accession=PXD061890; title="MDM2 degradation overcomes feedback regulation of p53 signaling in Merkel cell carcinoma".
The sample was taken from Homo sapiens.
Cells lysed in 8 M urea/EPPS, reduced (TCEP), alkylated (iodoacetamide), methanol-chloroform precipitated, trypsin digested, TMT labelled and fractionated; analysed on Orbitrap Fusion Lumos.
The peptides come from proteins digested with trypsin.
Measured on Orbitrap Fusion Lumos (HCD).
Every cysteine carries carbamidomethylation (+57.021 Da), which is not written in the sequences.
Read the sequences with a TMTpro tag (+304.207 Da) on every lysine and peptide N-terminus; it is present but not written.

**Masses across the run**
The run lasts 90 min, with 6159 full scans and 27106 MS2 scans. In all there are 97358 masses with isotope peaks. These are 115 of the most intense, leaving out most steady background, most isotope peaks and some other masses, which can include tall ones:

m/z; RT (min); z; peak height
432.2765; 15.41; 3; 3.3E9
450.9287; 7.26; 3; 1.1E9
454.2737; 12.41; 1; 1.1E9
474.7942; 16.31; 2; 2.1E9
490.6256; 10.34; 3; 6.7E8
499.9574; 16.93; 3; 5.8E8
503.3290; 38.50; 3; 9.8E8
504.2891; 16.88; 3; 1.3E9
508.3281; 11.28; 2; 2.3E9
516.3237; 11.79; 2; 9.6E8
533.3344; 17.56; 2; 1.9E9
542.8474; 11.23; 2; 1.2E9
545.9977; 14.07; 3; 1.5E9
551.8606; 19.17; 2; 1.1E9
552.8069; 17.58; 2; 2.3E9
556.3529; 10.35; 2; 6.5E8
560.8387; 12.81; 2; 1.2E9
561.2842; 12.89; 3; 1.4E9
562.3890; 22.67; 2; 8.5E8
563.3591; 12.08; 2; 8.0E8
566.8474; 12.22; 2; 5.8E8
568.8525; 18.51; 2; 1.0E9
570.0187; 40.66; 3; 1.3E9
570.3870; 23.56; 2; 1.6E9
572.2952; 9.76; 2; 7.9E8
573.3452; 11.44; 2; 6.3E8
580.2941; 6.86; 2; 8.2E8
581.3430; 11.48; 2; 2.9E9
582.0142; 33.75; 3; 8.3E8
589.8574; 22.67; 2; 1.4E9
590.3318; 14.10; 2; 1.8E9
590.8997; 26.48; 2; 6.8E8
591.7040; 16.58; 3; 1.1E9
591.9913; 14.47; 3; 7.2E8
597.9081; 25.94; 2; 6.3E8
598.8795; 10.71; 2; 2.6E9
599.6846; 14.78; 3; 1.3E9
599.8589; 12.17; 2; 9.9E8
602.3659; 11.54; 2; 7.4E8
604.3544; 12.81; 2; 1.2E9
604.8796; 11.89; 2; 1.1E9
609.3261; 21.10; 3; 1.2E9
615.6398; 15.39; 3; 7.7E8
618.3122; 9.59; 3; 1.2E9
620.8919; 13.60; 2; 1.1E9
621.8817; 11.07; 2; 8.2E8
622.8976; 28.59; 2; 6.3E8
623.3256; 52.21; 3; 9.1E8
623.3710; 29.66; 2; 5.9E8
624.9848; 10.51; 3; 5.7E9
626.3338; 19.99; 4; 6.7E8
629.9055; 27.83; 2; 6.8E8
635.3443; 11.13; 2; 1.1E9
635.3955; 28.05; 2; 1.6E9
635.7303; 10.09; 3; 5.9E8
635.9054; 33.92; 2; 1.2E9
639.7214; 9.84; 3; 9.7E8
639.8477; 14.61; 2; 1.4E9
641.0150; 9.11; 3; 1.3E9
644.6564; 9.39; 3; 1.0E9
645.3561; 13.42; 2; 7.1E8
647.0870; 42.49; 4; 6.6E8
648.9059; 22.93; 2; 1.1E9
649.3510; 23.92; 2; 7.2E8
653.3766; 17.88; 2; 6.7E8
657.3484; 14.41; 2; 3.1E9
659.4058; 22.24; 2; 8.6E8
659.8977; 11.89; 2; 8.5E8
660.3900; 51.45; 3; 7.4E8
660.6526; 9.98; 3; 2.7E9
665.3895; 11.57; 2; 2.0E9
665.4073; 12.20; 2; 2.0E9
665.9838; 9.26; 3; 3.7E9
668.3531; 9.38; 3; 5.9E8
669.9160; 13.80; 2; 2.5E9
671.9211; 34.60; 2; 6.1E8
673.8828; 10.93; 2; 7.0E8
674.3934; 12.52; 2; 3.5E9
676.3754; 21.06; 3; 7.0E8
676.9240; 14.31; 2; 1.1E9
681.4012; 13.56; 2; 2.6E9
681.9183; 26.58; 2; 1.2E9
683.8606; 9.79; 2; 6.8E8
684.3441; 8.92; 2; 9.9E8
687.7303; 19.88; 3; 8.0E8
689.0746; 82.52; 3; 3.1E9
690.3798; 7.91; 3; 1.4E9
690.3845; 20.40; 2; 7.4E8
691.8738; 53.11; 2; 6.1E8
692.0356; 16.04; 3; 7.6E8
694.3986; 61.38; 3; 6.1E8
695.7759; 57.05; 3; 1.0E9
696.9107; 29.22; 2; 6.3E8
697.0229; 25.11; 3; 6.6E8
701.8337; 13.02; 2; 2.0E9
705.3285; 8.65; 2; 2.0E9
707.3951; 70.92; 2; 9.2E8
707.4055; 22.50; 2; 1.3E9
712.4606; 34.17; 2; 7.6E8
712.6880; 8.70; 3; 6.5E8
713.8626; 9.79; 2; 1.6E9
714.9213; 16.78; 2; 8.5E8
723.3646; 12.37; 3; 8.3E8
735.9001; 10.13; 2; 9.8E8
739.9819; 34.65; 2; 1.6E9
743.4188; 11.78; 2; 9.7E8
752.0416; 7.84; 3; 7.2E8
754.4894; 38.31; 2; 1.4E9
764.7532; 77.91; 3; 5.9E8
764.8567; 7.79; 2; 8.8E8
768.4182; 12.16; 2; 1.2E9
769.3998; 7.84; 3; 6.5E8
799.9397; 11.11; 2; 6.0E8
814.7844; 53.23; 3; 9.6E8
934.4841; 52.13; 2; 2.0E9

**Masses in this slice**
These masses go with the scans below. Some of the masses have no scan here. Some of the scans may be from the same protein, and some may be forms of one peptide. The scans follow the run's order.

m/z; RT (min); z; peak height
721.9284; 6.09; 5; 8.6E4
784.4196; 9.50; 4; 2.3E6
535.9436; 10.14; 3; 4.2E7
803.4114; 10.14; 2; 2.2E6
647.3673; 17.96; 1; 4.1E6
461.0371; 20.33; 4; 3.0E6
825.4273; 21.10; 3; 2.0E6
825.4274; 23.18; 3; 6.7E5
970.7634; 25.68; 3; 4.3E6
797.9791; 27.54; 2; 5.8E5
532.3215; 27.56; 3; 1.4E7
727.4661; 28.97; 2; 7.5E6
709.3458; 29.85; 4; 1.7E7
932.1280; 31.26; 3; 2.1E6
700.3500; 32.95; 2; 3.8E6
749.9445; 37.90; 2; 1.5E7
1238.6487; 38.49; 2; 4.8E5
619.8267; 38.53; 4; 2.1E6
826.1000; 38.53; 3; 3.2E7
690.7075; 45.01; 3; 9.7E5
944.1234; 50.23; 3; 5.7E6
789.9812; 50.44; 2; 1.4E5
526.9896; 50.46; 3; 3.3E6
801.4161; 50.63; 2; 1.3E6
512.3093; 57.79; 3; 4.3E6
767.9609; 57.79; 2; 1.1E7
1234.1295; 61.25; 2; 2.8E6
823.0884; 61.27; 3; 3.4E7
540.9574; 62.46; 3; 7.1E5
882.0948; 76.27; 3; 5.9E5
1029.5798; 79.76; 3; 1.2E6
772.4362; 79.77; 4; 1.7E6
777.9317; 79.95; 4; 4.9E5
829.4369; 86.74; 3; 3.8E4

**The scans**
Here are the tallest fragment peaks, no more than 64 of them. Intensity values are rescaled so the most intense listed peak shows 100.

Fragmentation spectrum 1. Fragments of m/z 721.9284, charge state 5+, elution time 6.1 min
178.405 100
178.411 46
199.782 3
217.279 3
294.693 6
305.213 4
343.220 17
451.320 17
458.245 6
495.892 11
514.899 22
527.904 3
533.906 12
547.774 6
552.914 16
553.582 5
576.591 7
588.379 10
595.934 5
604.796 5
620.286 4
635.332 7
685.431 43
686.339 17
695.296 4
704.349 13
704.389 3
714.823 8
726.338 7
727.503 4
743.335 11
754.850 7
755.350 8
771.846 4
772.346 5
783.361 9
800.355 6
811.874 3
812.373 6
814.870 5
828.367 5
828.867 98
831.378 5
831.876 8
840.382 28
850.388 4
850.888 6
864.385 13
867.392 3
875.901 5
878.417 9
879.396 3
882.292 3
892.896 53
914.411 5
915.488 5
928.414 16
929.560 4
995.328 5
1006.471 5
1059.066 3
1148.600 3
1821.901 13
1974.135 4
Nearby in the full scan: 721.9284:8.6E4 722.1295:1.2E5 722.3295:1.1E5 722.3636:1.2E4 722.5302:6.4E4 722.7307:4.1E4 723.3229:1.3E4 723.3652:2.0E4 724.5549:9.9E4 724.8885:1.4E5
Annotated peaks: no assignments
Sequences that fit: no peptide assigned

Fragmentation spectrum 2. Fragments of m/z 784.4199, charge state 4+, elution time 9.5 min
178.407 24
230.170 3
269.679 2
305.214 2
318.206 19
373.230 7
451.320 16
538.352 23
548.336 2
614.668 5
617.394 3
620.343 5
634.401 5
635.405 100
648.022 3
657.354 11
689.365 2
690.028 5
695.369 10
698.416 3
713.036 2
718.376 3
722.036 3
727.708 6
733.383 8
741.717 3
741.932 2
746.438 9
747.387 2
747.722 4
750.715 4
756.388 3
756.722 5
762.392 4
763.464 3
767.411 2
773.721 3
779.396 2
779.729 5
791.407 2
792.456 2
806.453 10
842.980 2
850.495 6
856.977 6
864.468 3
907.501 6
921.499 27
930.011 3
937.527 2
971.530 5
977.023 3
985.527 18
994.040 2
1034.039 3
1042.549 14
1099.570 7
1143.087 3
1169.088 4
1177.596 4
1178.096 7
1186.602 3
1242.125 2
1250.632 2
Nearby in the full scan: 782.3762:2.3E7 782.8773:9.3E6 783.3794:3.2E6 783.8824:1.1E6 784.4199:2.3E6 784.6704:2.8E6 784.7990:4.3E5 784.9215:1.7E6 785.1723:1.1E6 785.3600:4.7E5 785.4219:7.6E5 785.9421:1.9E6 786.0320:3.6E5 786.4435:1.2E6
Annotated peaks: 451.320 -> y1+ +K | 538.352 -> y2+ +S | 269.679 -> y2++ | 635.405 -> y3+ +P | 318.206 -> y3++ | 763.464 -> y4+ +Q | 850.495 -> y5+ +S | 937.527 -> y6+ +S | 762.392 -> y11++ | 698.416 -> b6++ | 741.932 -> b7++ +S | 806.453 -> b8++ +E | 856.977 -> b9++ +T | 921.499 -> b10++ +E | 614.668 -> b10+++ | 985.527 -> b11++ +Q | 657.354 -> b11+++ | 1042.549 -> b12++ +N | 695.369 -> b12+++ | 1099.570 -> b13++ +N | 733.383 -> b13+++ | 1143.087 -> b14++ +S | 1186.602 -> b15++ +S | 791.407 -> b15+++ | 1250.632 -> b16++ +Q | 617.394 -> y3-H2O+ | 746.438 -> y4-NH3+ | 373.230 -> y4-H2O++ | 977.023 -> b11-NH3++ | 1034.039 -> b12-NH3++ | 1177.596 -> b15-H2O++ | 1178.096 -> b15-NH3++ | 1242.125 -> b16-NH3++ | 305.214 -> intact tag
Sequences that fit: {"KRPFEESETEQNNSSQPSK": "99%"}
Source protein: Leucine-rich repeat-containing protein 42 (LRRC42, Q9Y546)

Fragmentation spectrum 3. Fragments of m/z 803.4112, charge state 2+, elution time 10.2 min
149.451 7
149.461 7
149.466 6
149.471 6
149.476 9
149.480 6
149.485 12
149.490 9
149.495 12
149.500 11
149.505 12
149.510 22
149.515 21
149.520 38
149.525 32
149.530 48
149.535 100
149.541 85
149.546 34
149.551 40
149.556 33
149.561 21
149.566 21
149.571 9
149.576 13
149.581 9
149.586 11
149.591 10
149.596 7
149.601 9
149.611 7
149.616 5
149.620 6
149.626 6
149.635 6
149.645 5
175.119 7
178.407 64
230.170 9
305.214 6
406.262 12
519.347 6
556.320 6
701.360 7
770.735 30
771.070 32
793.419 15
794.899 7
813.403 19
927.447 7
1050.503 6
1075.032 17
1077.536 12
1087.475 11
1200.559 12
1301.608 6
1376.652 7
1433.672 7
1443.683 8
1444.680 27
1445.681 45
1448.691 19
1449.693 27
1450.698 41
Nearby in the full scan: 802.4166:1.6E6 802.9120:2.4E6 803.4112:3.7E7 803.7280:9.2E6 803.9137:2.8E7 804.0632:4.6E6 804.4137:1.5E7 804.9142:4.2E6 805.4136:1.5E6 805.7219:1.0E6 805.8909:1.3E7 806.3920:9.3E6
Annotated peaks: 175.119 -> y1+ +R | 556.320 -> y5+ | 813.403 -> y7+ +PC | 927.447 -> y8+ +N | 1087.475 -> y9+ +C | 1200.559 -> y10+ +I | 406.262 -> b1+ +T | 519.347 -> b2+ +I | 793.419 -> b4+ +CN | 1050.503 -> b6+ +PC | 794.899 -> precursor-NH3++ | 305.214 -> intact tag
Sequences that fit: {"TICNPCGPVQR": "85%", "something else": "15%"}
Source protein: Heterogeneous nuclear ribonucleoprotein L (HNRNPL, P14866)

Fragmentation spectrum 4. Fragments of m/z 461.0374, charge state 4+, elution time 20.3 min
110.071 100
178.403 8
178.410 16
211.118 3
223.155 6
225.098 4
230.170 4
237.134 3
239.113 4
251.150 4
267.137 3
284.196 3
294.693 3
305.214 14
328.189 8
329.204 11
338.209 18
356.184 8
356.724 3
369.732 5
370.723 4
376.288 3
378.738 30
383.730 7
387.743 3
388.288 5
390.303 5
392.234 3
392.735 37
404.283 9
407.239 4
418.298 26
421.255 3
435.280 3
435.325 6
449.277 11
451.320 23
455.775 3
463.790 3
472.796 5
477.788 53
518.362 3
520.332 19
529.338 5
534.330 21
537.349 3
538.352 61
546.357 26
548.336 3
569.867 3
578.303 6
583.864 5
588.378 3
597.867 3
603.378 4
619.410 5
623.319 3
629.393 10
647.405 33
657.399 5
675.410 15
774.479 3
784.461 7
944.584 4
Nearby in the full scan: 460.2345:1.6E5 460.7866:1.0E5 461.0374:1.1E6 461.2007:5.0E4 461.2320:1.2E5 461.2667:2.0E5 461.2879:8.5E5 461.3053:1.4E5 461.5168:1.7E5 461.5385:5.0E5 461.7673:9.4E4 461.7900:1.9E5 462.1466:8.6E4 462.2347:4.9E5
Annotated peaks: 451.320 -> y1+ +K | 538.352 -> y2+ +S | 675.410 -> y3+ +H | 338.209 -> y3++ | 774.479 -> y4+ +V | 387.743 -> y4++ | 944.584 -> y6+ +GL | 472.796 -> y6++ | 529.338 -> y7++ +I | 597.867 -> y8++ +H | 418.298 -> b1+ +L | 546.357 -> b2+ +Q | 647.405 -> b3+ +T | 784.461 -> b4+ +H | 392.735 -> b4++ | 449.277 -> b5++ +I | 477.788 -> b6++ +G | 534.330 -> b7++ +L | 583.864 -> b8++ +V | 657.399 -> y3-H2O+ | 329.204 -> y3-H2O++ | 378.738 -> y4-H2O++ | 435.280 -> y5-H2O++ | 463.790 -> y6-H2O++ | 629.393 -> b3-H2O+ | 383.730 -> b4-H2O++ | 390.303 -> a1+ | 518.362 -> a2+ | 619.410 -> a3+ | 211.118 -> int. TH-CO | 223.155 -> int. HI-CO | 225.098 -> int. HS | 237.134 -> int. VH | 239.113 -> int. TH | 251.150 -> int. HI | 284.196 -> int. IGL | 407.239 -> int. GLVH | 421.255 -> int. HIGL | 110.071 -> imm. H | 305.214 -> intact tag
Sequences that fit: {"LQTHIGLVHSK": "99%"}
Source protein: Leucine-rich repeat-containing protein 42 (LRRC42, Q9Y546)

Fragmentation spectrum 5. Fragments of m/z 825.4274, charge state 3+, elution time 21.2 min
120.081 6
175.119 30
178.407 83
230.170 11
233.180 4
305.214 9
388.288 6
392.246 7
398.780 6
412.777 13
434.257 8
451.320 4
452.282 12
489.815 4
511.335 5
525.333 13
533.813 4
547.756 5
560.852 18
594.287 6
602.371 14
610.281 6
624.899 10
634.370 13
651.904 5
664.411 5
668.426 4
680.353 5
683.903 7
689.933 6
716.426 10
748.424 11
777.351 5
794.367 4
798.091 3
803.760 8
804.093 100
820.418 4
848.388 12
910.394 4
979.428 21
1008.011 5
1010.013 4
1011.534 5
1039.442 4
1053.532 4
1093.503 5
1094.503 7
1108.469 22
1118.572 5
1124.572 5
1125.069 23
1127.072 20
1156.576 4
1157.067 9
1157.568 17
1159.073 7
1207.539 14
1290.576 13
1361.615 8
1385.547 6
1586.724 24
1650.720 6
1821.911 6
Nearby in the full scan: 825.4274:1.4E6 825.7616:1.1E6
Annotated peaks: 175.119 -> y1+ +R | 777.351 -> y7+ | 848.388 -> y8+ +A | 979.428 -> y9+ +M | 1108.469 -> y10+ +E | 1207.539 -> y11+ +V | 1650.720 -> y16+ | 392.246 -> b1+ +S | 412.777 -> b2++ +K | 489.815 -> b4++ +PG | 525.333 -> b5++ +A | 560.852 -> b6++ +A | 634.370 -> b7++ +M(ox) | 683.903 -> b8++ +V | 748.424 -> b9++ +E | 1008.011 -> b14++ | 1290.576 -> y12-CH4SO+ | 1361.615 -> y13-CH4SO+ | 1586.724 -> y16-CH4SO+ | 804.093 -> precursor-CH4SO+++ | 305.214 -> intact tag
Sequences that fit: {"SKPGAAM(ox)VEMAD(-h2o)GYAVDR": "65%", "SKPGAAM(ox)VEMADGYAVD(-h2o)R": "20%", "something else": "15%"}
The peaks do not settle the modification site.
Source protein: Heterogeneous nuclear ribonucleoprotein L (HNRNPL, P14866)

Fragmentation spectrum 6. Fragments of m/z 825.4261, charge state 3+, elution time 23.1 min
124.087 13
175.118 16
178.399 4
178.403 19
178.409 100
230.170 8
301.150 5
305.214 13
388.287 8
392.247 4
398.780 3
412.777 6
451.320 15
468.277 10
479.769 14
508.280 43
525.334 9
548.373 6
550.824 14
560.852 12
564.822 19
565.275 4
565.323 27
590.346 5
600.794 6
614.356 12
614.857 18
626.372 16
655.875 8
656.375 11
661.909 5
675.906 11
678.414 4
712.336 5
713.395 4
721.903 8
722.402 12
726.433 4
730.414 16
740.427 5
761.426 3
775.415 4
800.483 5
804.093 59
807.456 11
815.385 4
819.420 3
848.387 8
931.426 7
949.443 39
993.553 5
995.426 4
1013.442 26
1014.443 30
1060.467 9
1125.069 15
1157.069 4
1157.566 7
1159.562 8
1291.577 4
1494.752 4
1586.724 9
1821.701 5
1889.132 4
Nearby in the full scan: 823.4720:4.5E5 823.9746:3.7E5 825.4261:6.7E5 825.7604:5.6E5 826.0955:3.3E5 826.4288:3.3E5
Annotated peaks: 175.118 -> y1+ +R | 848.387 -> y8+ | 995.426 -> y9+ +M(ox) | 392.247 -> b1+ +S | 412.777 -> b2++ +K | 525.334 -> b5++ +PGA | 560.852 -> b6++ +A | 626.372 -> b7++ +M | 675.906 -> b8++ +V | 740.427 -> b9++ +E | 931.426 -> y9-CH4SO+ | 1060.467 -> y10-CH4SO+ | 1586.724 -> y16-CH4SO+ | 804.093 -> precursor-CH4SO+++ | 819.420 -> precursor-H2O+++ | 305.214 -> intact tag
Sequences that fit: {"SKPGAAMVEM(ox)ADGYAVD(-h2o)R": "20%", "SKPGAAMVEM(ox)AD(-h2o)GYAVDR": "15%", "something else": "65%"}
The peaks do not settle the modification site.
Source protein: Heterogeneous nuclear ribonucleoprotein L (HNRNPL, P14866), if the peptide is right

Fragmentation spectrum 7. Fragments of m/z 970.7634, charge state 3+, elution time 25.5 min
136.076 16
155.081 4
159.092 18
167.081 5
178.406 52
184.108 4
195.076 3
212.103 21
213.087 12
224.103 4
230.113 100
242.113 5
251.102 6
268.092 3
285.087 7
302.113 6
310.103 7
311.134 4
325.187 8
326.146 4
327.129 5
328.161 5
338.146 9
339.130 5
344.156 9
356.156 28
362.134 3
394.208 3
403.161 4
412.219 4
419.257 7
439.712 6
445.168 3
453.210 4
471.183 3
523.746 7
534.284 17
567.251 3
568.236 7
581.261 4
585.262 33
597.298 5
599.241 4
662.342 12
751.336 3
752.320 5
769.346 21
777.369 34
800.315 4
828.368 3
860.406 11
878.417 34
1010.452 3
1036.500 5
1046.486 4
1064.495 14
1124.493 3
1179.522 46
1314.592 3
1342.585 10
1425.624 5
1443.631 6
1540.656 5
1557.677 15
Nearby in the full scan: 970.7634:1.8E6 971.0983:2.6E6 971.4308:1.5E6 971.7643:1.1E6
Annotated peaks: 230.113 -> y2+ +PN | 344.156 -> y3+ +N | 585.262 -> y6+ +PGS | 419.257 -> b1+ +N | 534.284 -> b2+ +D | 662.342 -> b3+ +Q | 777.369 -> b4+ +D | 878.417 -> b5+ +T | 1064.495 -> b6+ +W | 1179.522 -> b7+ +D | 1342.585 -> b8+ +Y | 1443.631 -> b9+ +T | 1557.677 -> b10+ +N | 212.103 -> y2-H2O+ | 213.087 -> y2-NH3+ | 326.146 -> y3-H2O+ | 327.129 -> y3-NH3+ | 471.183 -> y5-NH3+ | 567.251 -> y6-H2O+ | 568.236 -> y6-NH3+ | 1124.493 -> y12-H2O+ | 860.406 -> b5-H2O+ | 1046.486 -> b6-H2O+ | 1425.624 -> b9-H2O+ | 1540.656 -> b10-NH3+ | 1036.500 -> a6+ | 1314.592 -> a8+ | 155.081 -> int. PG | 224.103 -> int. PGS-H2O | 242.113 -> int. PGS | 302.113 -> int. WD | 325.187 -> int. PNL | 356.156 -> int. PGSN | 403.161 -> int. DTW | 412.219 -> int. PNLS | 453.210 -> int. PGSNP | 597.298 -> int. PNLSGQ | 136.076 -> imm. Y | 159.092 -> imm. W
Sequences that fit: {"NDQDTWDYTNPNLSGQGDPGSNPN": "99%"}
Source protein: Heterogeneous nuclear ribonucleoprotein L (HNRNPL, P14866)

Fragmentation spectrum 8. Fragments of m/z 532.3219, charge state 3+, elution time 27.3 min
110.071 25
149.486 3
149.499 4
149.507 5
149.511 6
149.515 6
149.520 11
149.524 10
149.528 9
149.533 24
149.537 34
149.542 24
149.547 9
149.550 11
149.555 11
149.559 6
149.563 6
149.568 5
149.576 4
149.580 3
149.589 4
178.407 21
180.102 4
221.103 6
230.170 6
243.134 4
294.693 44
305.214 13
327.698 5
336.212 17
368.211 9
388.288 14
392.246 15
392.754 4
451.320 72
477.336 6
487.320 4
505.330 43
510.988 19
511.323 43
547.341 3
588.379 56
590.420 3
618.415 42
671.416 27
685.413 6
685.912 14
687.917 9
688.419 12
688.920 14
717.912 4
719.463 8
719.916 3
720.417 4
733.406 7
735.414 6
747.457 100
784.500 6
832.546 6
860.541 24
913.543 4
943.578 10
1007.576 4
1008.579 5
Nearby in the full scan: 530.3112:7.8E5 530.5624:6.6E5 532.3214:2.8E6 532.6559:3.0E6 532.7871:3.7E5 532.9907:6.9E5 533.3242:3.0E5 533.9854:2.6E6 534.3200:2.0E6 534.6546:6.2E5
Annotated peaks: 451.320 -> y1+ +K | 588.379 -> y2+ +H | 294.693 -> y2++ | 735.414 -> y3+ +M(ox) | 368.211 -> y3++ | 392.246 -> b1+ +S | 505.330 -> b2+ +I | 618.415 -> b3+ +L | 747.457 -> b4+ +E | 860.541 -> b5+ +I | 1007.576 -> b6+ +M(ox) | 671.416 -> y3-CH4SO+ | 336.212 -> y3-CH4SO++ | 784.500 -> y4-CH4SO+ | 913.543 -> y5-CH4SO+ | 487.320 -> b2-H2O+ | 943.578 -> b6-CH4SO+ | 477.336 -> a2+ | 590.420 -> a3+ | 719.463 -> a4+ | 832.546 -> a5+ | 510.988 -> precursor-CH4SO+++ | 243.134 -> int. LE | 110.071 -> imm. H | 305.214 -> intact tag | 1008.579 -> b6+ isotope
Sequences that fit: {"SILEIM(ox)HK": "99%"}
Source protein: Insulin-like growth factor 2 mRNA-binding protein 3 (IGF2BP3, O00425)

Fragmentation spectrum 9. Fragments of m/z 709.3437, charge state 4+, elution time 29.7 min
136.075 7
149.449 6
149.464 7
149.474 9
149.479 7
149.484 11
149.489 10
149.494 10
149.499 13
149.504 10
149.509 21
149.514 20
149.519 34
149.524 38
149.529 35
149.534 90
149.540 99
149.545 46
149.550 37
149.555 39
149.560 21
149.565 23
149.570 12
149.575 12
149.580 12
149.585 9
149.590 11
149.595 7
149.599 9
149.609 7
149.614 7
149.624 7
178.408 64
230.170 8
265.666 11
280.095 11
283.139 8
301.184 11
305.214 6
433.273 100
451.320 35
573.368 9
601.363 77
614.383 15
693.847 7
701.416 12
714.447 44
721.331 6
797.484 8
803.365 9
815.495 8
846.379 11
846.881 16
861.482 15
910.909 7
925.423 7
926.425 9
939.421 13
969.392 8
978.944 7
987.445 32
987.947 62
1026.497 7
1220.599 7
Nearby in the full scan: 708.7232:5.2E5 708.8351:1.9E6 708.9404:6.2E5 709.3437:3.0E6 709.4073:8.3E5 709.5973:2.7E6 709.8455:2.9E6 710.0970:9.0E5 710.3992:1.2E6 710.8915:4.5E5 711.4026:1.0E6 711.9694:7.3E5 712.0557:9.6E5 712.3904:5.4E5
Annotated peaks: 451.320 -> y1+ +K | 614.383 -> y2+ +Y | 701.416 -> y3+ +S | 721.331 -> y10++ | 846.379 -> y12++ +SY | 987.445 -> y15++ +PGQ | 433.273 -> b1+ +Q | 601.363 -> b3+ +PA | 714.447 -> b4+ +I | 861.482 -> b5+ +M(ox) | 797.484 -> b5-CH4SO+ | 573.368 -> a3+ | 283.139 -> int. PGQ | 136.075 -> imm. Y | 305.214 -> intact tag | 846.881 -> y12++ isotope | 987.947 -> y15++ isotope
Sequences that fit: {"QPAIM(ox)PGQSYGLEDGSCSYK, carrying a sodium ion in place of a proton (+21.982 Da) at an undetermined site": "40%", "something else": "60%"}
Source protein: Heterogeneous nuclear ribonucleoprotein L (HNRNPL, P14866), if the peptide is right

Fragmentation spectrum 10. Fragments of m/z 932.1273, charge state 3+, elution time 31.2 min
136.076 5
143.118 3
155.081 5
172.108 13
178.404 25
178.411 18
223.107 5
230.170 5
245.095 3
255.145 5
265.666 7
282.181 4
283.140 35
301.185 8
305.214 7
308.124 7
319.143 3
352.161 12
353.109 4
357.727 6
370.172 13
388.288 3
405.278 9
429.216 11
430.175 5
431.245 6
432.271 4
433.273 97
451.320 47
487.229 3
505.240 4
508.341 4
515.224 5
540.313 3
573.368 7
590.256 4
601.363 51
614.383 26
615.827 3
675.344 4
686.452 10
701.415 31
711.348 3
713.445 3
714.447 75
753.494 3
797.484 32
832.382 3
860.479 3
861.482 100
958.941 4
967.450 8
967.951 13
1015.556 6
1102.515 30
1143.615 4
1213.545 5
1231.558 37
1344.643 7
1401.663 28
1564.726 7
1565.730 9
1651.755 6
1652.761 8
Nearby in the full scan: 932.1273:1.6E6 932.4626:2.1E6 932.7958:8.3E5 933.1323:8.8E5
Annotated peaks: 451.320 -> y1+ +K | 614.383 -> y2+ +Y | 701.415 -> y3+ +S | 1102.515 -> y7+ | 1231.558 -> y8+ +E | 1344.643 -> y9+ +L | 1401.663 -> y10+ +G | 1564.726 -> y11+ +Y | 1651.755 -> y12+ +S | 967.450 -> y15++ +PGQ | 433.273 -> b1+ +Q | 601.363 -> b3+ +PA | 714.447 -> b4+ +I | 861.482 -> b5+ +M(ox) | 1015.556 -> b7+ +PG | 1143.615 -> b8+ +Q | 1213.545 -> y8-H2O+ | 958.941 -> y15-NH3++ | 797.484 -> b5-CH4SO+ | 405.278 -> a1+ | 573.368 -> a3+ | 686.452 -> a4+ | 155.081 -> int. PG | 245.095 -> int. M(ox)P | 282.181 -> int. PAI | 283.140 -> int. PGQ | 308.124 -> int. SYG | 370.172 -> int. PGQS | 429.216 -> int. PAIM(ox) | 430.175 -> int. M(ox)PGQ | 590.256 -> int. PGQSYG | 136.076 -> imm. Y | 305.214 -> intact tag | 967.951 -> y15++ isotope | 1565.730 -> y11+ isotope | 1652.761 -> y12+ isotope
Sequences that fit: {"QPAIM(ox)PGQSYGLEDGS(-h2o)CSYK": "45%", "QPAIM(ox)PGQSYGLED(-h2o)GSCSYK": "40%"}
The peaks do not settle the modification site.
Source protein: Heterogeneous nuclear ribonucleoprotein L (HNRNPL, P14866)

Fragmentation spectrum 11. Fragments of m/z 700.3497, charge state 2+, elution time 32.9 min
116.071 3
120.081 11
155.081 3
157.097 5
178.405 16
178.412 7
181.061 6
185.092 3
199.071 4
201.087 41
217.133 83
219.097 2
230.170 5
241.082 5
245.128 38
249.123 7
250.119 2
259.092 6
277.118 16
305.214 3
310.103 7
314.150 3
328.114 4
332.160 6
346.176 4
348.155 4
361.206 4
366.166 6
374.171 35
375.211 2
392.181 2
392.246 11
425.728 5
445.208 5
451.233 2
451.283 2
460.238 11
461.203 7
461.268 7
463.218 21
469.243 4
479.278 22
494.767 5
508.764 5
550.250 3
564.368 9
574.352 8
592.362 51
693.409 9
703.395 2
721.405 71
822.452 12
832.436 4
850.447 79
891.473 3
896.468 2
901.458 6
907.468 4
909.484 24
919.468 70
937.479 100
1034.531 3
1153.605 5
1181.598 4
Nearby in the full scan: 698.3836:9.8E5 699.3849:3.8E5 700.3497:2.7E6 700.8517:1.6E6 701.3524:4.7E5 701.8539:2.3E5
Annotated peaks: 219.097 -> y2+ +EA | 366.166 -> y3+ +F | 463.218 -> y4+ +P | 550.250 -> y5+ +S | 392.246 -> b1+ +S | 479.278 -> b2+ +S | 592.362 -> b3+ +L | 721.405 -> b4+ +E | 850.447 -> b5+ +E | 937.479 -> b6+ +S | 1034.531 -> b7+ +P | 1181.598 -> b8+ +F | 201.087 -> y2-H2O+ | 348.155 -> y3-H2O+ | 445.208 -> y4-H2O+ | 461.268 -> b2-H2O+ | 574.352 -> b3-H2O+ | 703.395 -> b4-H2O+ | 832.436 -> b5-H2O+ | 919.468 -> b6-H2O+ | 451.283 -> a2+ | 564.368 -> a3+ | 693.409 -> a4+ | 822.452 -> a5+ | 909.484 -> a6+ | 1153.605 -> a8+ | 157.097 -> int. SP-CO | 185.092 -> int. SP | 217.133 -> int. PF-CO | 241.082 -> int. EE-H2O | 245.128 -> int. PF | 249.123 -> int. FE-CO | 259.092 -> int. EE | 277.118 -> int. FE | 314.150 -> int. SPF-H2O | 332.160 -> int. SPF | 374.171 -> int. PFE | 461.203 -> int. ESPF | 120.081 -> imm. F | 305.214 -> intact tag
Sequences that fit: {"SSLEESPFEA": "99%"}
Source protein: Magnesium-dependent phosphatase 1 (MDP1, Q86V88)

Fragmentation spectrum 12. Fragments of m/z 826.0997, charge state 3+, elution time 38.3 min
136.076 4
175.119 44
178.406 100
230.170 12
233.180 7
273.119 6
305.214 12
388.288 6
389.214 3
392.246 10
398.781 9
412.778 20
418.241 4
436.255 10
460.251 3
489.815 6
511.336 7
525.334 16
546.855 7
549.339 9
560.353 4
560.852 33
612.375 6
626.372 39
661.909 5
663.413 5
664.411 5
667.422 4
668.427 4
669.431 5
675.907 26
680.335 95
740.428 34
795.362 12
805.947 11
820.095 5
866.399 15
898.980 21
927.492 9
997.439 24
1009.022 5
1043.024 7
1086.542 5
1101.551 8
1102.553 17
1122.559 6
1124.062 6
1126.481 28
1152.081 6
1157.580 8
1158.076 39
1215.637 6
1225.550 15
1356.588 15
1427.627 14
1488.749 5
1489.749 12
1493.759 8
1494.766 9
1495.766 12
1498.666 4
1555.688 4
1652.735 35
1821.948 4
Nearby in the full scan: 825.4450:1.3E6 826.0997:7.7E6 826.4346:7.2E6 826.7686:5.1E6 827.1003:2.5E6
Annotated peaks: 175.119 -> y1+ +R | 389.214 -> y3+ +VD | 460.251 -> y4+ +A | 680.335 -> y6+ +GY | 795.362 -> y7+ +D | 866.399 -> y8+ +A | 997.439 -> y9+ +M | 1126.481 -> y10+ +E | 1225.550 -> y11+ +V | 1356.588 -> y12+ +M | 1427.627 -> y13+ +A | 1498.666 -> y14+ +A | 1555.688 -> y15+ +G | 1652.735 -> y16+ +P | 1043.024 -> y17++ +K | 392.246 -> b1+ +S | 412.778 -> b2++ +K | 489.815 -> b4++ +PG | 525.334 -> b5++ +A | 560.852 -> b6++ +A | 626.372 -> b7++ +M | 675.907 -> b8++ +V | 740.428 -> b9++ +E | 805.947 -> b10++ +M | 898.980 -> b12++ +AD | 927.492 -> b13++ +G | 1009.022 -> b14++ +Y | 273.119 -> y2-NH3+ | 820.095 -> precursor-H2O+++ | 136.076 -> imm. Y | 305.214 -> intact tag
Sequences that fit: {"SKPGAAMVEMADGYAVDR": "99%"}
Source protein: Heterogeneous nuclear ribonucleoprotein L (HNRNPL, P14866)

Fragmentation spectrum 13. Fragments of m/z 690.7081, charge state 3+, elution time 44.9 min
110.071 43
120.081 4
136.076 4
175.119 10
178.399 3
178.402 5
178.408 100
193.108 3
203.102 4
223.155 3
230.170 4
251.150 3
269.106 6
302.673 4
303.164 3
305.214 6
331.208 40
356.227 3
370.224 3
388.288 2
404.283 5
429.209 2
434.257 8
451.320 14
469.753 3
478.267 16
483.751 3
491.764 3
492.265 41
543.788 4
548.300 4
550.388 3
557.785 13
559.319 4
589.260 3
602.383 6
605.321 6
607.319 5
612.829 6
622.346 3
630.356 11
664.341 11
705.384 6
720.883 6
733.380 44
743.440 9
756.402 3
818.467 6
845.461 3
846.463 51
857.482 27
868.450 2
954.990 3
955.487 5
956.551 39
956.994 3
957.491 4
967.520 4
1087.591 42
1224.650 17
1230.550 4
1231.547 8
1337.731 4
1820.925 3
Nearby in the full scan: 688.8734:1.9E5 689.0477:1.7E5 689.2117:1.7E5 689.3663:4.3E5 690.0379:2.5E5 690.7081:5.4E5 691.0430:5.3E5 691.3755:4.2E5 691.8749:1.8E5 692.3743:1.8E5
Annotated peaks: 175.119 -> y1+ +R | 331.208 -> y3+ +GV | 559.319 -> y5+ +LD | 630.356 -> y6+ +A | 743.440 -> y7+ +L | 857.482 -> y8+ +N | 956.551 -> y9+ +V | 1087.591 -> y10+ +M | 1224.650 -> y11+ +H | 612.829 -> y11++ | 1337.731 -> y12+ +L | 434.257 -> b1+ +E | 548.300 -> b2+ +N | 605.321 -> b3+ +G | 733.380 -> b4+ +Q | 846.463 -> b5+ +L | 492.265 -> b6++ +H | 557.785 -> b7++ +M | 607.319 -> b8++ +V | 664.341 -> b9++ +N | 720.883 -> b10++ +L | 756.402 -> b11++ +A | 429.209 -> y4-NH3+ | 483.751 -> b6-NH3++ | 705.384 -> a4+ | 818.467 -> a5+ | 223.155 -> int. LH-CO | 251.150 -> int. LH | 269.106 -> int. HM | 110.071 -> imm. H | 305.214 -> intact tag
Sequences that fit: {"ENGQLHMVNLALDGVR": "99%"}
Source protein: Leucine-rich repeat-containing protein 42 (LRRC42, Q9Y546)

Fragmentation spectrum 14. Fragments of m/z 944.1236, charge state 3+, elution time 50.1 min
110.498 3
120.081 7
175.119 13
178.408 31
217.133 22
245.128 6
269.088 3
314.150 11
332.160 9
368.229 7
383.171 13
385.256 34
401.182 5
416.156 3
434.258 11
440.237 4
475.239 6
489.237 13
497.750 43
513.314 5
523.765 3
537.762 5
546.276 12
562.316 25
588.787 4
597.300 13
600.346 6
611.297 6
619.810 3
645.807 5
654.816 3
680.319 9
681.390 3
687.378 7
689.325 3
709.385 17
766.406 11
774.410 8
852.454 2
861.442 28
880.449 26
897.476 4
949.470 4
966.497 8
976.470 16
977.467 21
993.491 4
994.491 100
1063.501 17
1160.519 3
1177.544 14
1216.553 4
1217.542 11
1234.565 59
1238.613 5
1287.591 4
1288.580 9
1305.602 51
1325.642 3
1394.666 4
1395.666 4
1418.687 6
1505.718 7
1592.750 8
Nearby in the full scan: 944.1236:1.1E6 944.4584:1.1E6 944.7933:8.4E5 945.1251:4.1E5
Annotated peaks: 175.119 -> y1+ +R | 385.256 -> y3+ +PL | 513.314 -> y4+ +Q | 600.346 -> y5+ +S | 687.378 -> y6+ +S | 774.410 -> y7+ +S | 861.442 -> y8+ +S | 976.470 -> y9+ +D | 1063.501 -> y10+ +S | 1177.544 -> y11+ +N | 1234.565 -> y12+ +G | 1305.602 -> y13+ +A | 1418.687 -> y14+ +L | 1505.718 -> y15+ +S | 1592.750 -> y16+ +S | 434.258 -> b1+ +E | 562.316 -> b2+ +Q | 709.385 -> b3+ +F | 766.406 -> b4+ +G | 880.449 -> b5+ +N | 994.491 -> b6+ +N | 1238.613 -> b8+ +PF | 1325.642 -> b9+ +S | 368.229 -> y3-NH3+ | 1160.519 -> y11-NH3+ | 1216.553 -> y12-H2O+ | 1217.542 -> y12-NH3+ | 1287.591 -> y13-H2O+ | 1288.580 -> y13-NH3+ | 977.467 -> b6-NH3+ | 1394.666 -> b10-H2O+ | 681.390 -> a3+ | 852.454 -> a5+ | 966.497 -> a6+ | 217.133 -> int. PF-CO | 245.128 -> int. PF | 314.150 -> int. PFS-H2O | 332.160 -> int. PFS | 120.081 -> imm. F | 1395.666 -> b10-H2O+ isotope
Sequences that fit: {"EQFGNNPFSSLAGNSDSSSSQPLR": "99%"}
Source protein: Ubiquilin-4 (UBQLN4, Q9NRR5)

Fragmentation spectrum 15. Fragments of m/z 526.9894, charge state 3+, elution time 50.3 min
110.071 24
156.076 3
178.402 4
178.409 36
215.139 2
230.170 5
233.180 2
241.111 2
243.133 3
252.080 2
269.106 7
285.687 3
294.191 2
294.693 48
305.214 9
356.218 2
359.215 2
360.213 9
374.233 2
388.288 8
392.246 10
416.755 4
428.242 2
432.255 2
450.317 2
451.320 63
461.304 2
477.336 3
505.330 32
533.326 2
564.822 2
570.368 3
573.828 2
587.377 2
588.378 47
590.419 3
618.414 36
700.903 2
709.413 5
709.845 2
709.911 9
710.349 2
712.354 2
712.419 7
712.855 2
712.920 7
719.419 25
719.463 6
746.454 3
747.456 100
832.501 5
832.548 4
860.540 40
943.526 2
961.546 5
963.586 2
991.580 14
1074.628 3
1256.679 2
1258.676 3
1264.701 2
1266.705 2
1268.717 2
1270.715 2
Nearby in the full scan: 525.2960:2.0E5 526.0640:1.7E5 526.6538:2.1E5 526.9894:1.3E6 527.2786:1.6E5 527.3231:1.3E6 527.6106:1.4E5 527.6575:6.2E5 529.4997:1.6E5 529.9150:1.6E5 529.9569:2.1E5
Relative to scan 8, this peptide measures about 16.00 Da lighter. The peaks in common include that scan's b1+, b2+, b3+, b4+, b5+, y1+, y2+ and y2++. Shifted by that mass, divided by the ion's charge: that scan's b6+ to 991.580, y3+ to 719.419, y3++ to 360.213.
Annotated peaks: 451.320 -> y1+ +K | 588.378 -> y2+ +H | 294.693 -> y2++ | 719.419 -> y3+ +M | 360.213 -> y3++ | 832.501 -> y4+ +I | 416.755 -> y4++ | 961.546 -> y5+ +E | 1074.628 -> y6+ +L | 392.246 -> b1+ +S | 505.330 -> b2+ +I | 618.414 -> b3+ +L | 747.456 -> b4+ +E | 860.540 -> b5+ +I | 991.580 -> b6+ +M | 564.822 -> b7++ +H | 570.368 -> y2-H2O+ | 943.526 -> y5-H2O+ | 477.336 -> a2+ | 590.419 -> a3+ | 719.463 -> a4+ | 832.548 -> a5+ | 963.586 -> a6+ | 215.139 -> int. LE-CO | 241.111 -> int. MH-CO | 243.133 -> int. LE | 269.106 -> int. MH | 356.218 -> int. ILE | 110.071 -> imm. H | 305.214 -> intact tag
Sequences that fit: {"SILEIMHK": "99%"}
Source protein: Insulin-like growth factor 2 mRNA-binding protein 3 (IGF2BP3, O00425)

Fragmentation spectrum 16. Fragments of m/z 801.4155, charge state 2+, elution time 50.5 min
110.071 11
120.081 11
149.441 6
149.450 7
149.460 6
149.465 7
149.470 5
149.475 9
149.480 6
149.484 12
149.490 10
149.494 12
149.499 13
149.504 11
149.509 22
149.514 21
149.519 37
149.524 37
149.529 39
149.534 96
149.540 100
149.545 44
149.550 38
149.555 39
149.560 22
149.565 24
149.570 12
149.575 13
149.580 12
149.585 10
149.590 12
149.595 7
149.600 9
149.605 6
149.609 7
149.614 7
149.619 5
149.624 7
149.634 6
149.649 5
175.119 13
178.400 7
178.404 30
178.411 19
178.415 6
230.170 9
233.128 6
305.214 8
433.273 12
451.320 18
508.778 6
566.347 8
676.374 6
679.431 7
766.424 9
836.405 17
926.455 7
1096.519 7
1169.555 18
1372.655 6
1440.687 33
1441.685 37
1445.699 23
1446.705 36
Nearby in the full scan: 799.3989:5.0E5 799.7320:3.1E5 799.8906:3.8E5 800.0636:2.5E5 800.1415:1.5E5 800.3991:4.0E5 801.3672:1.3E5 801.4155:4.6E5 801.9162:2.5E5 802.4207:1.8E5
Annotated peaks: 175.119 -> y1+ +R | 766.424 -> y6+ | 926.455 -> y7+ +C | 1169.555 -> y9+ +GW | 433.273 -> b1+ +Q | 676.374 -> b3+ +GW | 836.405 -> b4+ +C | 1096.519 -> b6+ +PY | 120.081 -> imm. F | 305.214 -> intact tag
Sequences that fit: {"QGWCPYFLAR": "90%"}
Source protein: General transcription and DNA repair factor IIH helicase subunit XPD (ERCC2, P18074)

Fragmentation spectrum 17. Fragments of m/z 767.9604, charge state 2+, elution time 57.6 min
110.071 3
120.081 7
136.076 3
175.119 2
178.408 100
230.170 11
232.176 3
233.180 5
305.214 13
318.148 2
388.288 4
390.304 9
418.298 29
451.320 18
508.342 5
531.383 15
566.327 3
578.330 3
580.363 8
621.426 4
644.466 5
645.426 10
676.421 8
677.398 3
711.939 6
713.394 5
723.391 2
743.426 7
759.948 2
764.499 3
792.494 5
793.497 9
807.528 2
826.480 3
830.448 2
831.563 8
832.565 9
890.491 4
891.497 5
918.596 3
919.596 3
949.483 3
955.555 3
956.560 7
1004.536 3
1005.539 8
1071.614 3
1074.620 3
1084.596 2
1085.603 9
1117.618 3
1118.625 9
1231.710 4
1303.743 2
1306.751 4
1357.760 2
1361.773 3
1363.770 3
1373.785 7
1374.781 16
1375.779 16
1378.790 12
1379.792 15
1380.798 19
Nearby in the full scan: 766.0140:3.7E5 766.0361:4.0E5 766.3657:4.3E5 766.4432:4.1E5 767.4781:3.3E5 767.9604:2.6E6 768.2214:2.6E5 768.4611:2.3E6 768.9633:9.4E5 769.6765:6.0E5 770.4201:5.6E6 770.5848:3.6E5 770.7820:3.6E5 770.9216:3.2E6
Annotated peaks: 451.320 -> y1+ +K | 580.363 -> y2+ +E | 743.426 -> y3+ +Y | 890.491 -> y4+ +F | 1004.536 -> y5+ +N | 1117.618 -> y6+ +L | 418.298 -> b1+ +L | 531.383 -> b2+ +L | 645.426 -> b3+ +N | 792.494 -> b4+ +F | 955.555 -> b5+ +Y | 1084.596 -> b6+ +E | 390.304 -> a1+ | 764.499 -> a4+ | 120.081 -> imm. F | 136.076 -> imm. Y | 305.214 -> intact tag
Sequences that fit: {"LLNFYEK": "99%"}
Source protein: General transcription and DNA repair factor IIH helicase subunit XPD (ERCC2, P18074)

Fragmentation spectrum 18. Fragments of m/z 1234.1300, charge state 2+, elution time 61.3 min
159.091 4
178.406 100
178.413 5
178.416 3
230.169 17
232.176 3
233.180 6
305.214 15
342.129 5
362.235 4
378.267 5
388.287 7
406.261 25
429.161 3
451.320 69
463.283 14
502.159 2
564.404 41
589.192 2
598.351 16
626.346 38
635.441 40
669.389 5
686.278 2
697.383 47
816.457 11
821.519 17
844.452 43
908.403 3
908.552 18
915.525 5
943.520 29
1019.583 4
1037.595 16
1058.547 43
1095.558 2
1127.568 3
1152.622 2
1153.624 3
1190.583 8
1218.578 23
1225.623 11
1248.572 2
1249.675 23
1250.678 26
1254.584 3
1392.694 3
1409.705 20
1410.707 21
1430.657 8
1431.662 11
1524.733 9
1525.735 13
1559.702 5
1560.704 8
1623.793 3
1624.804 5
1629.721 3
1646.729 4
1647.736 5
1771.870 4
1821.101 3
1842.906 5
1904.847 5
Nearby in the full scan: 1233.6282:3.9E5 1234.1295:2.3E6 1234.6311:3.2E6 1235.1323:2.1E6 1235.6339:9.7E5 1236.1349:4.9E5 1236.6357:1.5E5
Annotated peaks: 451.320 -> y1+ +K | 564.404 -> y2+ +L | 635.441 -> y3+ +A | 821.519 -> y4+ +W | 908.552 -> y5+ +S | 1037.595 -> y6+ +E | 1152.622 -> y7+ +D | 1249.675 -> y8+ +P | 1409.705 -> y9+ +C | 1524.733 -> y10+ +D | 1623.793 -> y11+ +V | 406.261 -> b1+ +T | 463.283 -> b2+ +G | 626.346 -> b3+ +Y | 697.383 -> b4+ +A | 844.452 -> b5+ +F | 943.520 -> b6+ +V | 1058.547 -> b7+ +D | 1218.578 -> b8+ +C | 1430.657 -> b10+ +PD | 1559.702 -> b11+ +E | 1646.729 -> b12+ +S | 1019.583 -> y6-H2O+ | 378.267 -> a1+ | 598.351 -> a3+ | 669.389 -> a4+ | 816.457 -> a5+ | 915.525 -> a6+ | 1190.583 -> a8+ | 1225.623 -> precursor-NH3++ | 342.129 -> int. PDE | 429.161 -> int. PDES | 502.159 -> int. CPDE | 686.278 -> int. PDESWA | 159.091 -> imm. W | 305.214 -> intact tag | 1250.678 -> y8+ isotope | 1410.707 -> y9+ isotope | 1431.662 -> b10+ isotope | 1525.735 -> y10+ isotope | 1560.704 -> b11+ isotope | 1624.804 -> y11+ isotope | 1647.736 -> b12+ isotope
Sequences that fit: {"TGYAFVDCPDESWALK": "99%"}
Source protein: Insulin-like growth factor 2 mRNA-binding protein 3 (IGF2BP3, O00425)

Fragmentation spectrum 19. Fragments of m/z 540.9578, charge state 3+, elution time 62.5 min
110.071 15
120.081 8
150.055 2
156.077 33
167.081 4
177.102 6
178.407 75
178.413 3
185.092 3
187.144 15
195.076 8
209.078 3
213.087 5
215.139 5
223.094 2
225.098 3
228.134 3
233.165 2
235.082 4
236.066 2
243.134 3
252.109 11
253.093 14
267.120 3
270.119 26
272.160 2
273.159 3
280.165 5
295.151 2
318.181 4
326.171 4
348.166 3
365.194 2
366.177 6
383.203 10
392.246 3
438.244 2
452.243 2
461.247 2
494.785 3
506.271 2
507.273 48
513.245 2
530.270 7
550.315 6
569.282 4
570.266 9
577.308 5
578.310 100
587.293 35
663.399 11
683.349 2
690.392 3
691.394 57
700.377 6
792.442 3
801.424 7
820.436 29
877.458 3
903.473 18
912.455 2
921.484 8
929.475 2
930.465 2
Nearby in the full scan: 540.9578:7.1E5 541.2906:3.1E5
Annotated peaks: 156.077 -> y1+ +H | 270.119 -> y2+ +N | 383.203 -> y3+ +L | 530.270 -> y4+ +F | 587.293 -> y5+ +G | 700.377 -> y6+ +L | 801.424 -> y7+ +T | 930.465 -> y8+ +E | 392.246 -> b1+ +S | 507.273 -> b2+ +D | 578.310 -> b3+ +A | 691.394 -> b4+ +L | 820.436 -> b5+ +E | 921.484 -> b6+ +T | 252.109 -> y2-H2O+ | 253.093 -> y2-NH3+ | 365.194 -> y3-H2O+ | 366.177 -> y3-NH3+ | 513.245 -> y4-NH3+ | 570.266 -> y5-NH3+ | 683.349 -> y6-NH3+ | 912.455 -> y8-H2O+ | 903.473 -> b6-H2O+ | 550.315 -> a3+ | 663.399 -> a4+ | 792.442 -> a5+ | 187.144 -> int. TL-CO | 215.139 -> int. TL | 228.134 -> int. LN | 243.134 -> int. LE | 272.160 -> int. TLG | 318.181 -> int. LGF | 110.071 -> imm. H | 120.081 -> imm. F
Sequences that fit: {"SDALETLGFLNH": "99%"}
Source protein: Heterogeneous nuclear ribonucleoprotein L (HNRNPL, P14866)

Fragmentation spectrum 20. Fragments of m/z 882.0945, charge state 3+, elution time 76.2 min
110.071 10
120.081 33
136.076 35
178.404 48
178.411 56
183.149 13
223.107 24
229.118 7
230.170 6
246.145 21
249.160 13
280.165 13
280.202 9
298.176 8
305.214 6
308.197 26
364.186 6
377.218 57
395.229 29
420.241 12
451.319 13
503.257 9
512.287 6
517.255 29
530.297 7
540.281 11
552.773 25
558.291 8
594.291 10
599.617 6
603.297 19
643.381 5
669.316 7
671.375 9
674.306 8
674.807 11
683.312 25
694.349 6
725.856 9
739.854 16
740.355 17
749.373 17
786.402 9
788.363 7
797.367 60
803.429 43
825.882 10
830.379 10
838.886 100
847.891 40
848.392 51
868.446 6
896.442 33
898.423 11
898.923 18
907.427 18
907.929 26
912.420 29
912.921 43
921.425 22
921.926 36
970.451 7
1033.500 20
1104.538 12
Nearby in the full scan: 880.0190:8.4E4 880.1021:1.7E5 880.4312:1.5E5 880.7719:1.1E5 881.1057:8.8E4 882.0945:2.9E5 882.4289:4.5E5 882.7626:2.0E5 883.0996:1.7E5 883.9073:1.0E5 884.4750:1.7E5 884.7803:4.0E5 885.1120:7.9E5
Annotated peaks: 246.145 -> y2+ +LN | 803.429 -> y7+ | 420.241 -> b1+ +D | 749.373 -> b4+ +SNQ | 896.442 -> b5+ +F | 1033.500 -> b6+ +H | 517.255 -> b6++ | 1104.538 -> b7+ +A | 552.773 -> b7++ | 603.297 -> b8++ +T | 683.312 -> b9++ +C | 739.854 -> b10++ +L | 797.367 -> b11++ +D | 847.891 -> b12++ +T | 921.425 -> b13++ +F | 229.118 -> y2-NH3+ | 786.402 -> y7-NH3+ | 594.291 -> b8-H2O++ | 674.306 -> b9-H2O++ | 788.363 -> b11-H2O++ | 838.886 -> b12-H2O++ | 912.420 -> b13-H2O++ | 868.446 -> a5+ | 280.165 -> int. PIS-H2O | 298.176 -> int. PIS | 308.197 -> int. PPI | 364.186 -> int. ISY | 395.229 -> int. PPIS | 558.291 -> int. PPISY | 671.375 -> int. PPISYL | 110.071 -> imm. H | 120.081 -> imm. F | 136.076 -> imm. Y | 305.214 -> intact tag | 674.807 -> b9-H2O++ isotope | 740.355 -> b10++ isotope | 848.392 -> b12++ isotope | 912.921 -> b13-H2O++ isotope | 921.926 -> b13++ isotope
Sequences that fit: {"DSNQFHATCLDTFPPISYLN": "99%"}
Source protein: Diphosphomevalonate decarboxylase (MVD, P53602)

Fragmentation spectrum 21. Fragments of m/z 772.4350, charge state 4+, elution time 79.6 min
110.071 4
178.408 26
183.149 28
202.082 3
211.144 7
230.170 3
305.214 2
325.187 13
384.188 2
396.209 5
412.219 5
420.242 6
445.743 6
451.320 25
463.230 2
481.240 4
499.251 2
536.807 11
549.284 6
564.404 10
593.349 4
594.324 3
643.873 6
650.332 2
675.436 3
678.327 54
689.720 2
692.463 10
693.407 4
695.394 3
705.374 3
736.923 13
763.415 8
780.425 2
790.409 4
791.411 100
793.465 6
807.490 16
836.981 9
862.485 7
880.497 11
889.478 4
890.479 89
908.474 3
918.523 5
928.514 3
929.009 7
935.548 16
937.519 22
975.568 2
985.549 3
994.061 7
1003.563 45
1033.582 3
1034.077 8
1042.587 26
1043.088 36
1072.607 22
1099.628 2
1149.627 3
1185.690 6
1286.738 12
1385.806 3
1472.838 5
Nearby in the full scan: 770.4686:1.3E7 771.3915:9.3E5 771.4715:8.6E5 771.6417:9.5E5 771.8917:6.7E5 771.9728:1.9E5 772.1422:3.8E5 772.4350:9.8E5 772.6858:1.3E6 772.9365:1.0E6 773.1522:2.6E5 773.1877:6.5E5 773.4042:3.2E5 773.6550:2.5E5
Annotated peaks: 451.320 -> y1+ +K | 564.404 -> y2+ +L | 692.463 -> y3+ +Q | 807.490 -> y4+ +D | 935.548 -> y5+ +Q | 1072.607 -> y6+ +H | 536.807 -> y6++ | 1185.690 -> y7+ +L | 593.349 -> y7++ | 1286.738 -> y8+ +T | 643.873 -> y8++ | 1385.806 -> y9+ +V | 693.407 -> y9++ | 1472.838 -> y10+ +S | 736.923 -> y10++ | 793.465 -> y11++ +L | 836.981 -> y12++ +S | 880.497 -> y13++ +S | 937.519 -> y14++ +N | 994.061 -> y15++ +I | 1042.587 -> y16++ +P | 695.394 -> y16+++ | 420.242 -> b1+ +D | 549.284 -> b2+ +E | 678.327 -> b3+ +E | 791.411 -> b4+ +L | 890.479 -> b5+ +V | 1003.563 -> b6+ +L | 675.436 -> y3-NH3+ | 918.523 -> y5-NH3+ | 928.514 -> y14-H2O++ | 929.009 -> y14-NH3++ | 1033.582 -> y16-H2O++ | 1034.077 -> y16-NH3++ | 985.549 -> b6-H2O+ | 650.332 -> a3+ | 763.415 -> a4+ | 862.485 -> a5+ | 975.568 -> a6+ | 183.149 -> int. LP-CO | 202.082 -> int. NS | 211.144 -> int. LP | 325.187 -> int. PIN | 412.219 -> int. PINS | 499.251 -> int. PINSS | 110.071 -> imm. H | 305.214 -> intact tag | 1043.088 -> y16++ isotope
Sequences that fit: {"DEELVLPINSSLSVTLHQDQLK": "99%"}
Source protein: Diphosphomevalonate decarboxylase (MVD, P53602)

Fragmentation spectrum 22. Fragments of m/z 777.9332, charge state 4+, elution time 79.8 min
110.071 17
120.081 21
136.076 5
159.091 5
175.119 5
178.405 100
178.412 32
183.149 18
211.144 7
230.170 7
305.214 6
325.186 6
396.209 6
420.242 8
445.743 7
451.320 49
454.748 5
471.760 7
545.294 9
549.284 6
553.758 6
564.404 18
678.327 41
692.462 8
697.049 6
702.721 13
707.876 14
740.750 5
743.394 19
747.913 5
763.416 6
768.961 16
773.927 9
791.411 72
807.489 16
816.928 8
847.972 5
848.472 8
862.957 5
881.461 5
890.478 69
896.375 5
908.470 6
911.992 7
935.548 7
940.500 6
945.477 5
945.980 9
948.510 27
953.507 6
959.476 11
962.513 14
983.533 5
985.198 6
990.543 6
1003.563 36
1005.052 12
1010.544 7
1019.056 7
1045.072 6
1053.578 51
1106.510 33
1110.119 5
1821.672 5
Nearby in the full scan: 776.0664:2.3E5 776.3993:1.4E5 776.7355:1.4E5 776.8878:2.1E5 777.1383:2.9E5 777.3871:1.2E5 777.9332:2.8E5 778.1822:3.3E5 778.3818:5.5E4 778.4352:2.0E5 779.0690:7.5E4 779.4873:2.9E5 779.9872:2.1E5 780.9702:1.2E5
Annotated peaks: no assignments
Sequences that fit: no confident match

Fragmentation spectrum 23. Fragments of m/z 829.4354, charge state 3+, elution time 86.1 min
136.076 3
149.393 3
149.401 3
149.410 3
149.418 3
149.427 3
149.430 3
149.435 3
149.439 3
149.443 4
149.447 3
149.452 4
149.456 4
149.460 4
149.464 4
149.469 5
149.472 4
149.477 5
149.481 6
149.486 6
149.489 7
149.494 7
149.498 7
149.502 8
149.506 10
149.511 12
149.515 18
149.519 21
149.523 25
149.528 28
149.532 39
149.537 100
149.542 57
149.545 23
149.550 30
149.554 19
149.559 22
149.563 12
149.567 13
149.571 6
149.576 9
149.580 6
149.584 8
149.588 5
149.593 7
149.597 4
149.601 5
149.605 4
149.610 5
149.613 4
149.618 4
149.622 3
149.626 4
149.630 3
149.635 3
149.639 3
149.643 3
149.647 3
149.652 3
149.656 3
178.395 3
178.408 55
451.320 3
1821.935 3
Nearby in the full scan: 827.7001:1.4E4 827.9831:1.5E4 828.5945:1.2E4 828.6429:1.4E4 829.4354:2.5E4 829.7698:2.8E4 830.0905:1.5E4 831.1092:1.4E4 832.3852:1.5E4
Annotated peaks: no assignments
Sequences that fit: none found

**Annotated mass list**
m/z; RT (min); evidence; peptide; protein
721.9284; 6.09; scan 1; unlabelled; -
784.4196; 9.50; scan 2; KRPFEESETEQNNSSQPSK; LRRC42
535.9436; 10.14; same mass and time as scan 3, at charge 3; TICNPCGPVQR; HNRNPL
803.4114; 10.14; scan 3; TICNPCGPVQR; HNRNPL
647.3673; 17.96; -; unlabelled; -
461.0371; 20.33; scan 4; LQTHIGLVHSK; LRRC42
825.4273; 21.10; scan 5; SKPGAAM(ox)VEMAD(-h2o)GYAVDR (site uncertain); HNRNPL
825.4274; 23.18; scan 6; SKPGAAMVEM(ox)ADGYAVD(-h2o)R (only a guess); HNRNPL, if the peptide is right
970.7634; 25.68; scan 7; NDQDTWDYTNPNLSGQGDPGSNPN; HNRNPL
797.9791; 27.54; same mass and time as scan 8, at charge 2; SILEIM(ox)HK; IGF2BP3
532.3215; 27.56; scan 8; SILEIM(ox)HK; IGF2BP3
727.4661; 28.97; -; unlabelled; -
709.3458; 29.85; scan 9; QPAIM(ox)PGQSYGLEDGSCSYK plus a sodium ion in place of a proton (+21.982 Da), site not determined (only a guess); HNRNPL, if the peptide is right
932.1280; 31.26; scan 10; QPAIM(ox)PGQSYGLEDGS(-h2o)CSYK (site uncertain); HNRNPL
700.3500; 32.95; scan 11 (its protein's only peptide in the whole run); SSLEESPFEA; MDP1 (rests on one peptide)
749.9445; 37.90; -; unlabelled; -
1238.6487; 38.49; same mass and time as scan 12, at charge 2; SKPGAAMVEMADGYAVDR; HNRNPL
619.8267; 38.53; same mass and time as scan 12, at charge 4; SKPGAAMVEMADGYAVDR; HNRNPL
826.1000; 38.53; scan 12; SKPGAAMVEMADGYAVDR; HNRNPL
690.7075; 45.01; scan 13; ENGQLHMVNLALDGVR; LRRC42
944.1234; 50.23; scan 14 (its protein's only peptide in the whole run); EQFGNNPFSSLAGNSDSSSSQPLR; UBQLN4 (rests on one peptide)
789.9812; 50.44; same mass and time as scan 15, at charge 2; SILEIMHK; IGF2BP3
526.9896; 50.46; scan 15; SILEIMHK; IGF2BP3
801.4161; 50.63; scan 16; QGWCPYFLAR; ERCC2
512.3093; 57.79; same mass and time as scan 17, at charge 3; LLNFYEK; ERCC2
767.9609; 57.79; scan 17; LLNFYEK; ERCC2
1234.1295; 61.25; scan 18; TGYAFVDCPDESWALK; IGF2BP3
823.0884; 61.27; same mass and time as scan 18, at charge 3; TGYAFVDCPDESWALK; IGF2BP3
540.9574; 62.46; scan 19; SDALETLGFLNH; HNRNPL
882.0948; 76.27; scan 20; DSNQFHATCLDTFPPISYLN; MVD
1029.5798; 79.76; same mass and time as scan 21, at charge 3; DEELVLPINSSLSVTLHQDQLK; MVD
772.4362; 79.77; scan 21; DEELVLPINSSLSVTLHQDQLK; MVD
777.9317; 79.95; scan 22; unlabelled; -
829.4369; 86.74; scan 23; unlabelled; -

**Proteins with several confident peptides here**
- Scans 2, 4 and 13: 3 peptides of Leucine-rich repeat-containing protein 42 (LRRC42, Q9Y546). These scans cover residues 20-35, 280-290 and 393-411 of its 428 residues.
- Scans 3, 5, 7, 10, 12 and 19: 5 peptides of Heterogeneous nuclear ribonucleoprotein L (HNRNPL, P14866). These scans cover residues 213-223, 278-301, 417-434, 456-475 and 553-564 of its 589 residues. Scans 6 and 9 may belong here too.
- Scans 8, 15 and 18: 2 peptides of Insulin-like growth factor 2 mRNA-binding protein 3 (IGF2BP3, O00425). These scans cover residues 37-52 and 259-266 of its 579 residues.
- Scans 16 and 17: 2 peptides of General transcription and DNA repair factor IIH helicase subunit XPD (ERCC2, P18074). These scans cover residues 90-96 and 187-196 of its 760 residues.
- Scans 20 and 21: 2 peptides of Diphosphomevalonate decarboxylase (MVD, P53602). These scans cover residues 28-49 and 259-278 of its 400 residues.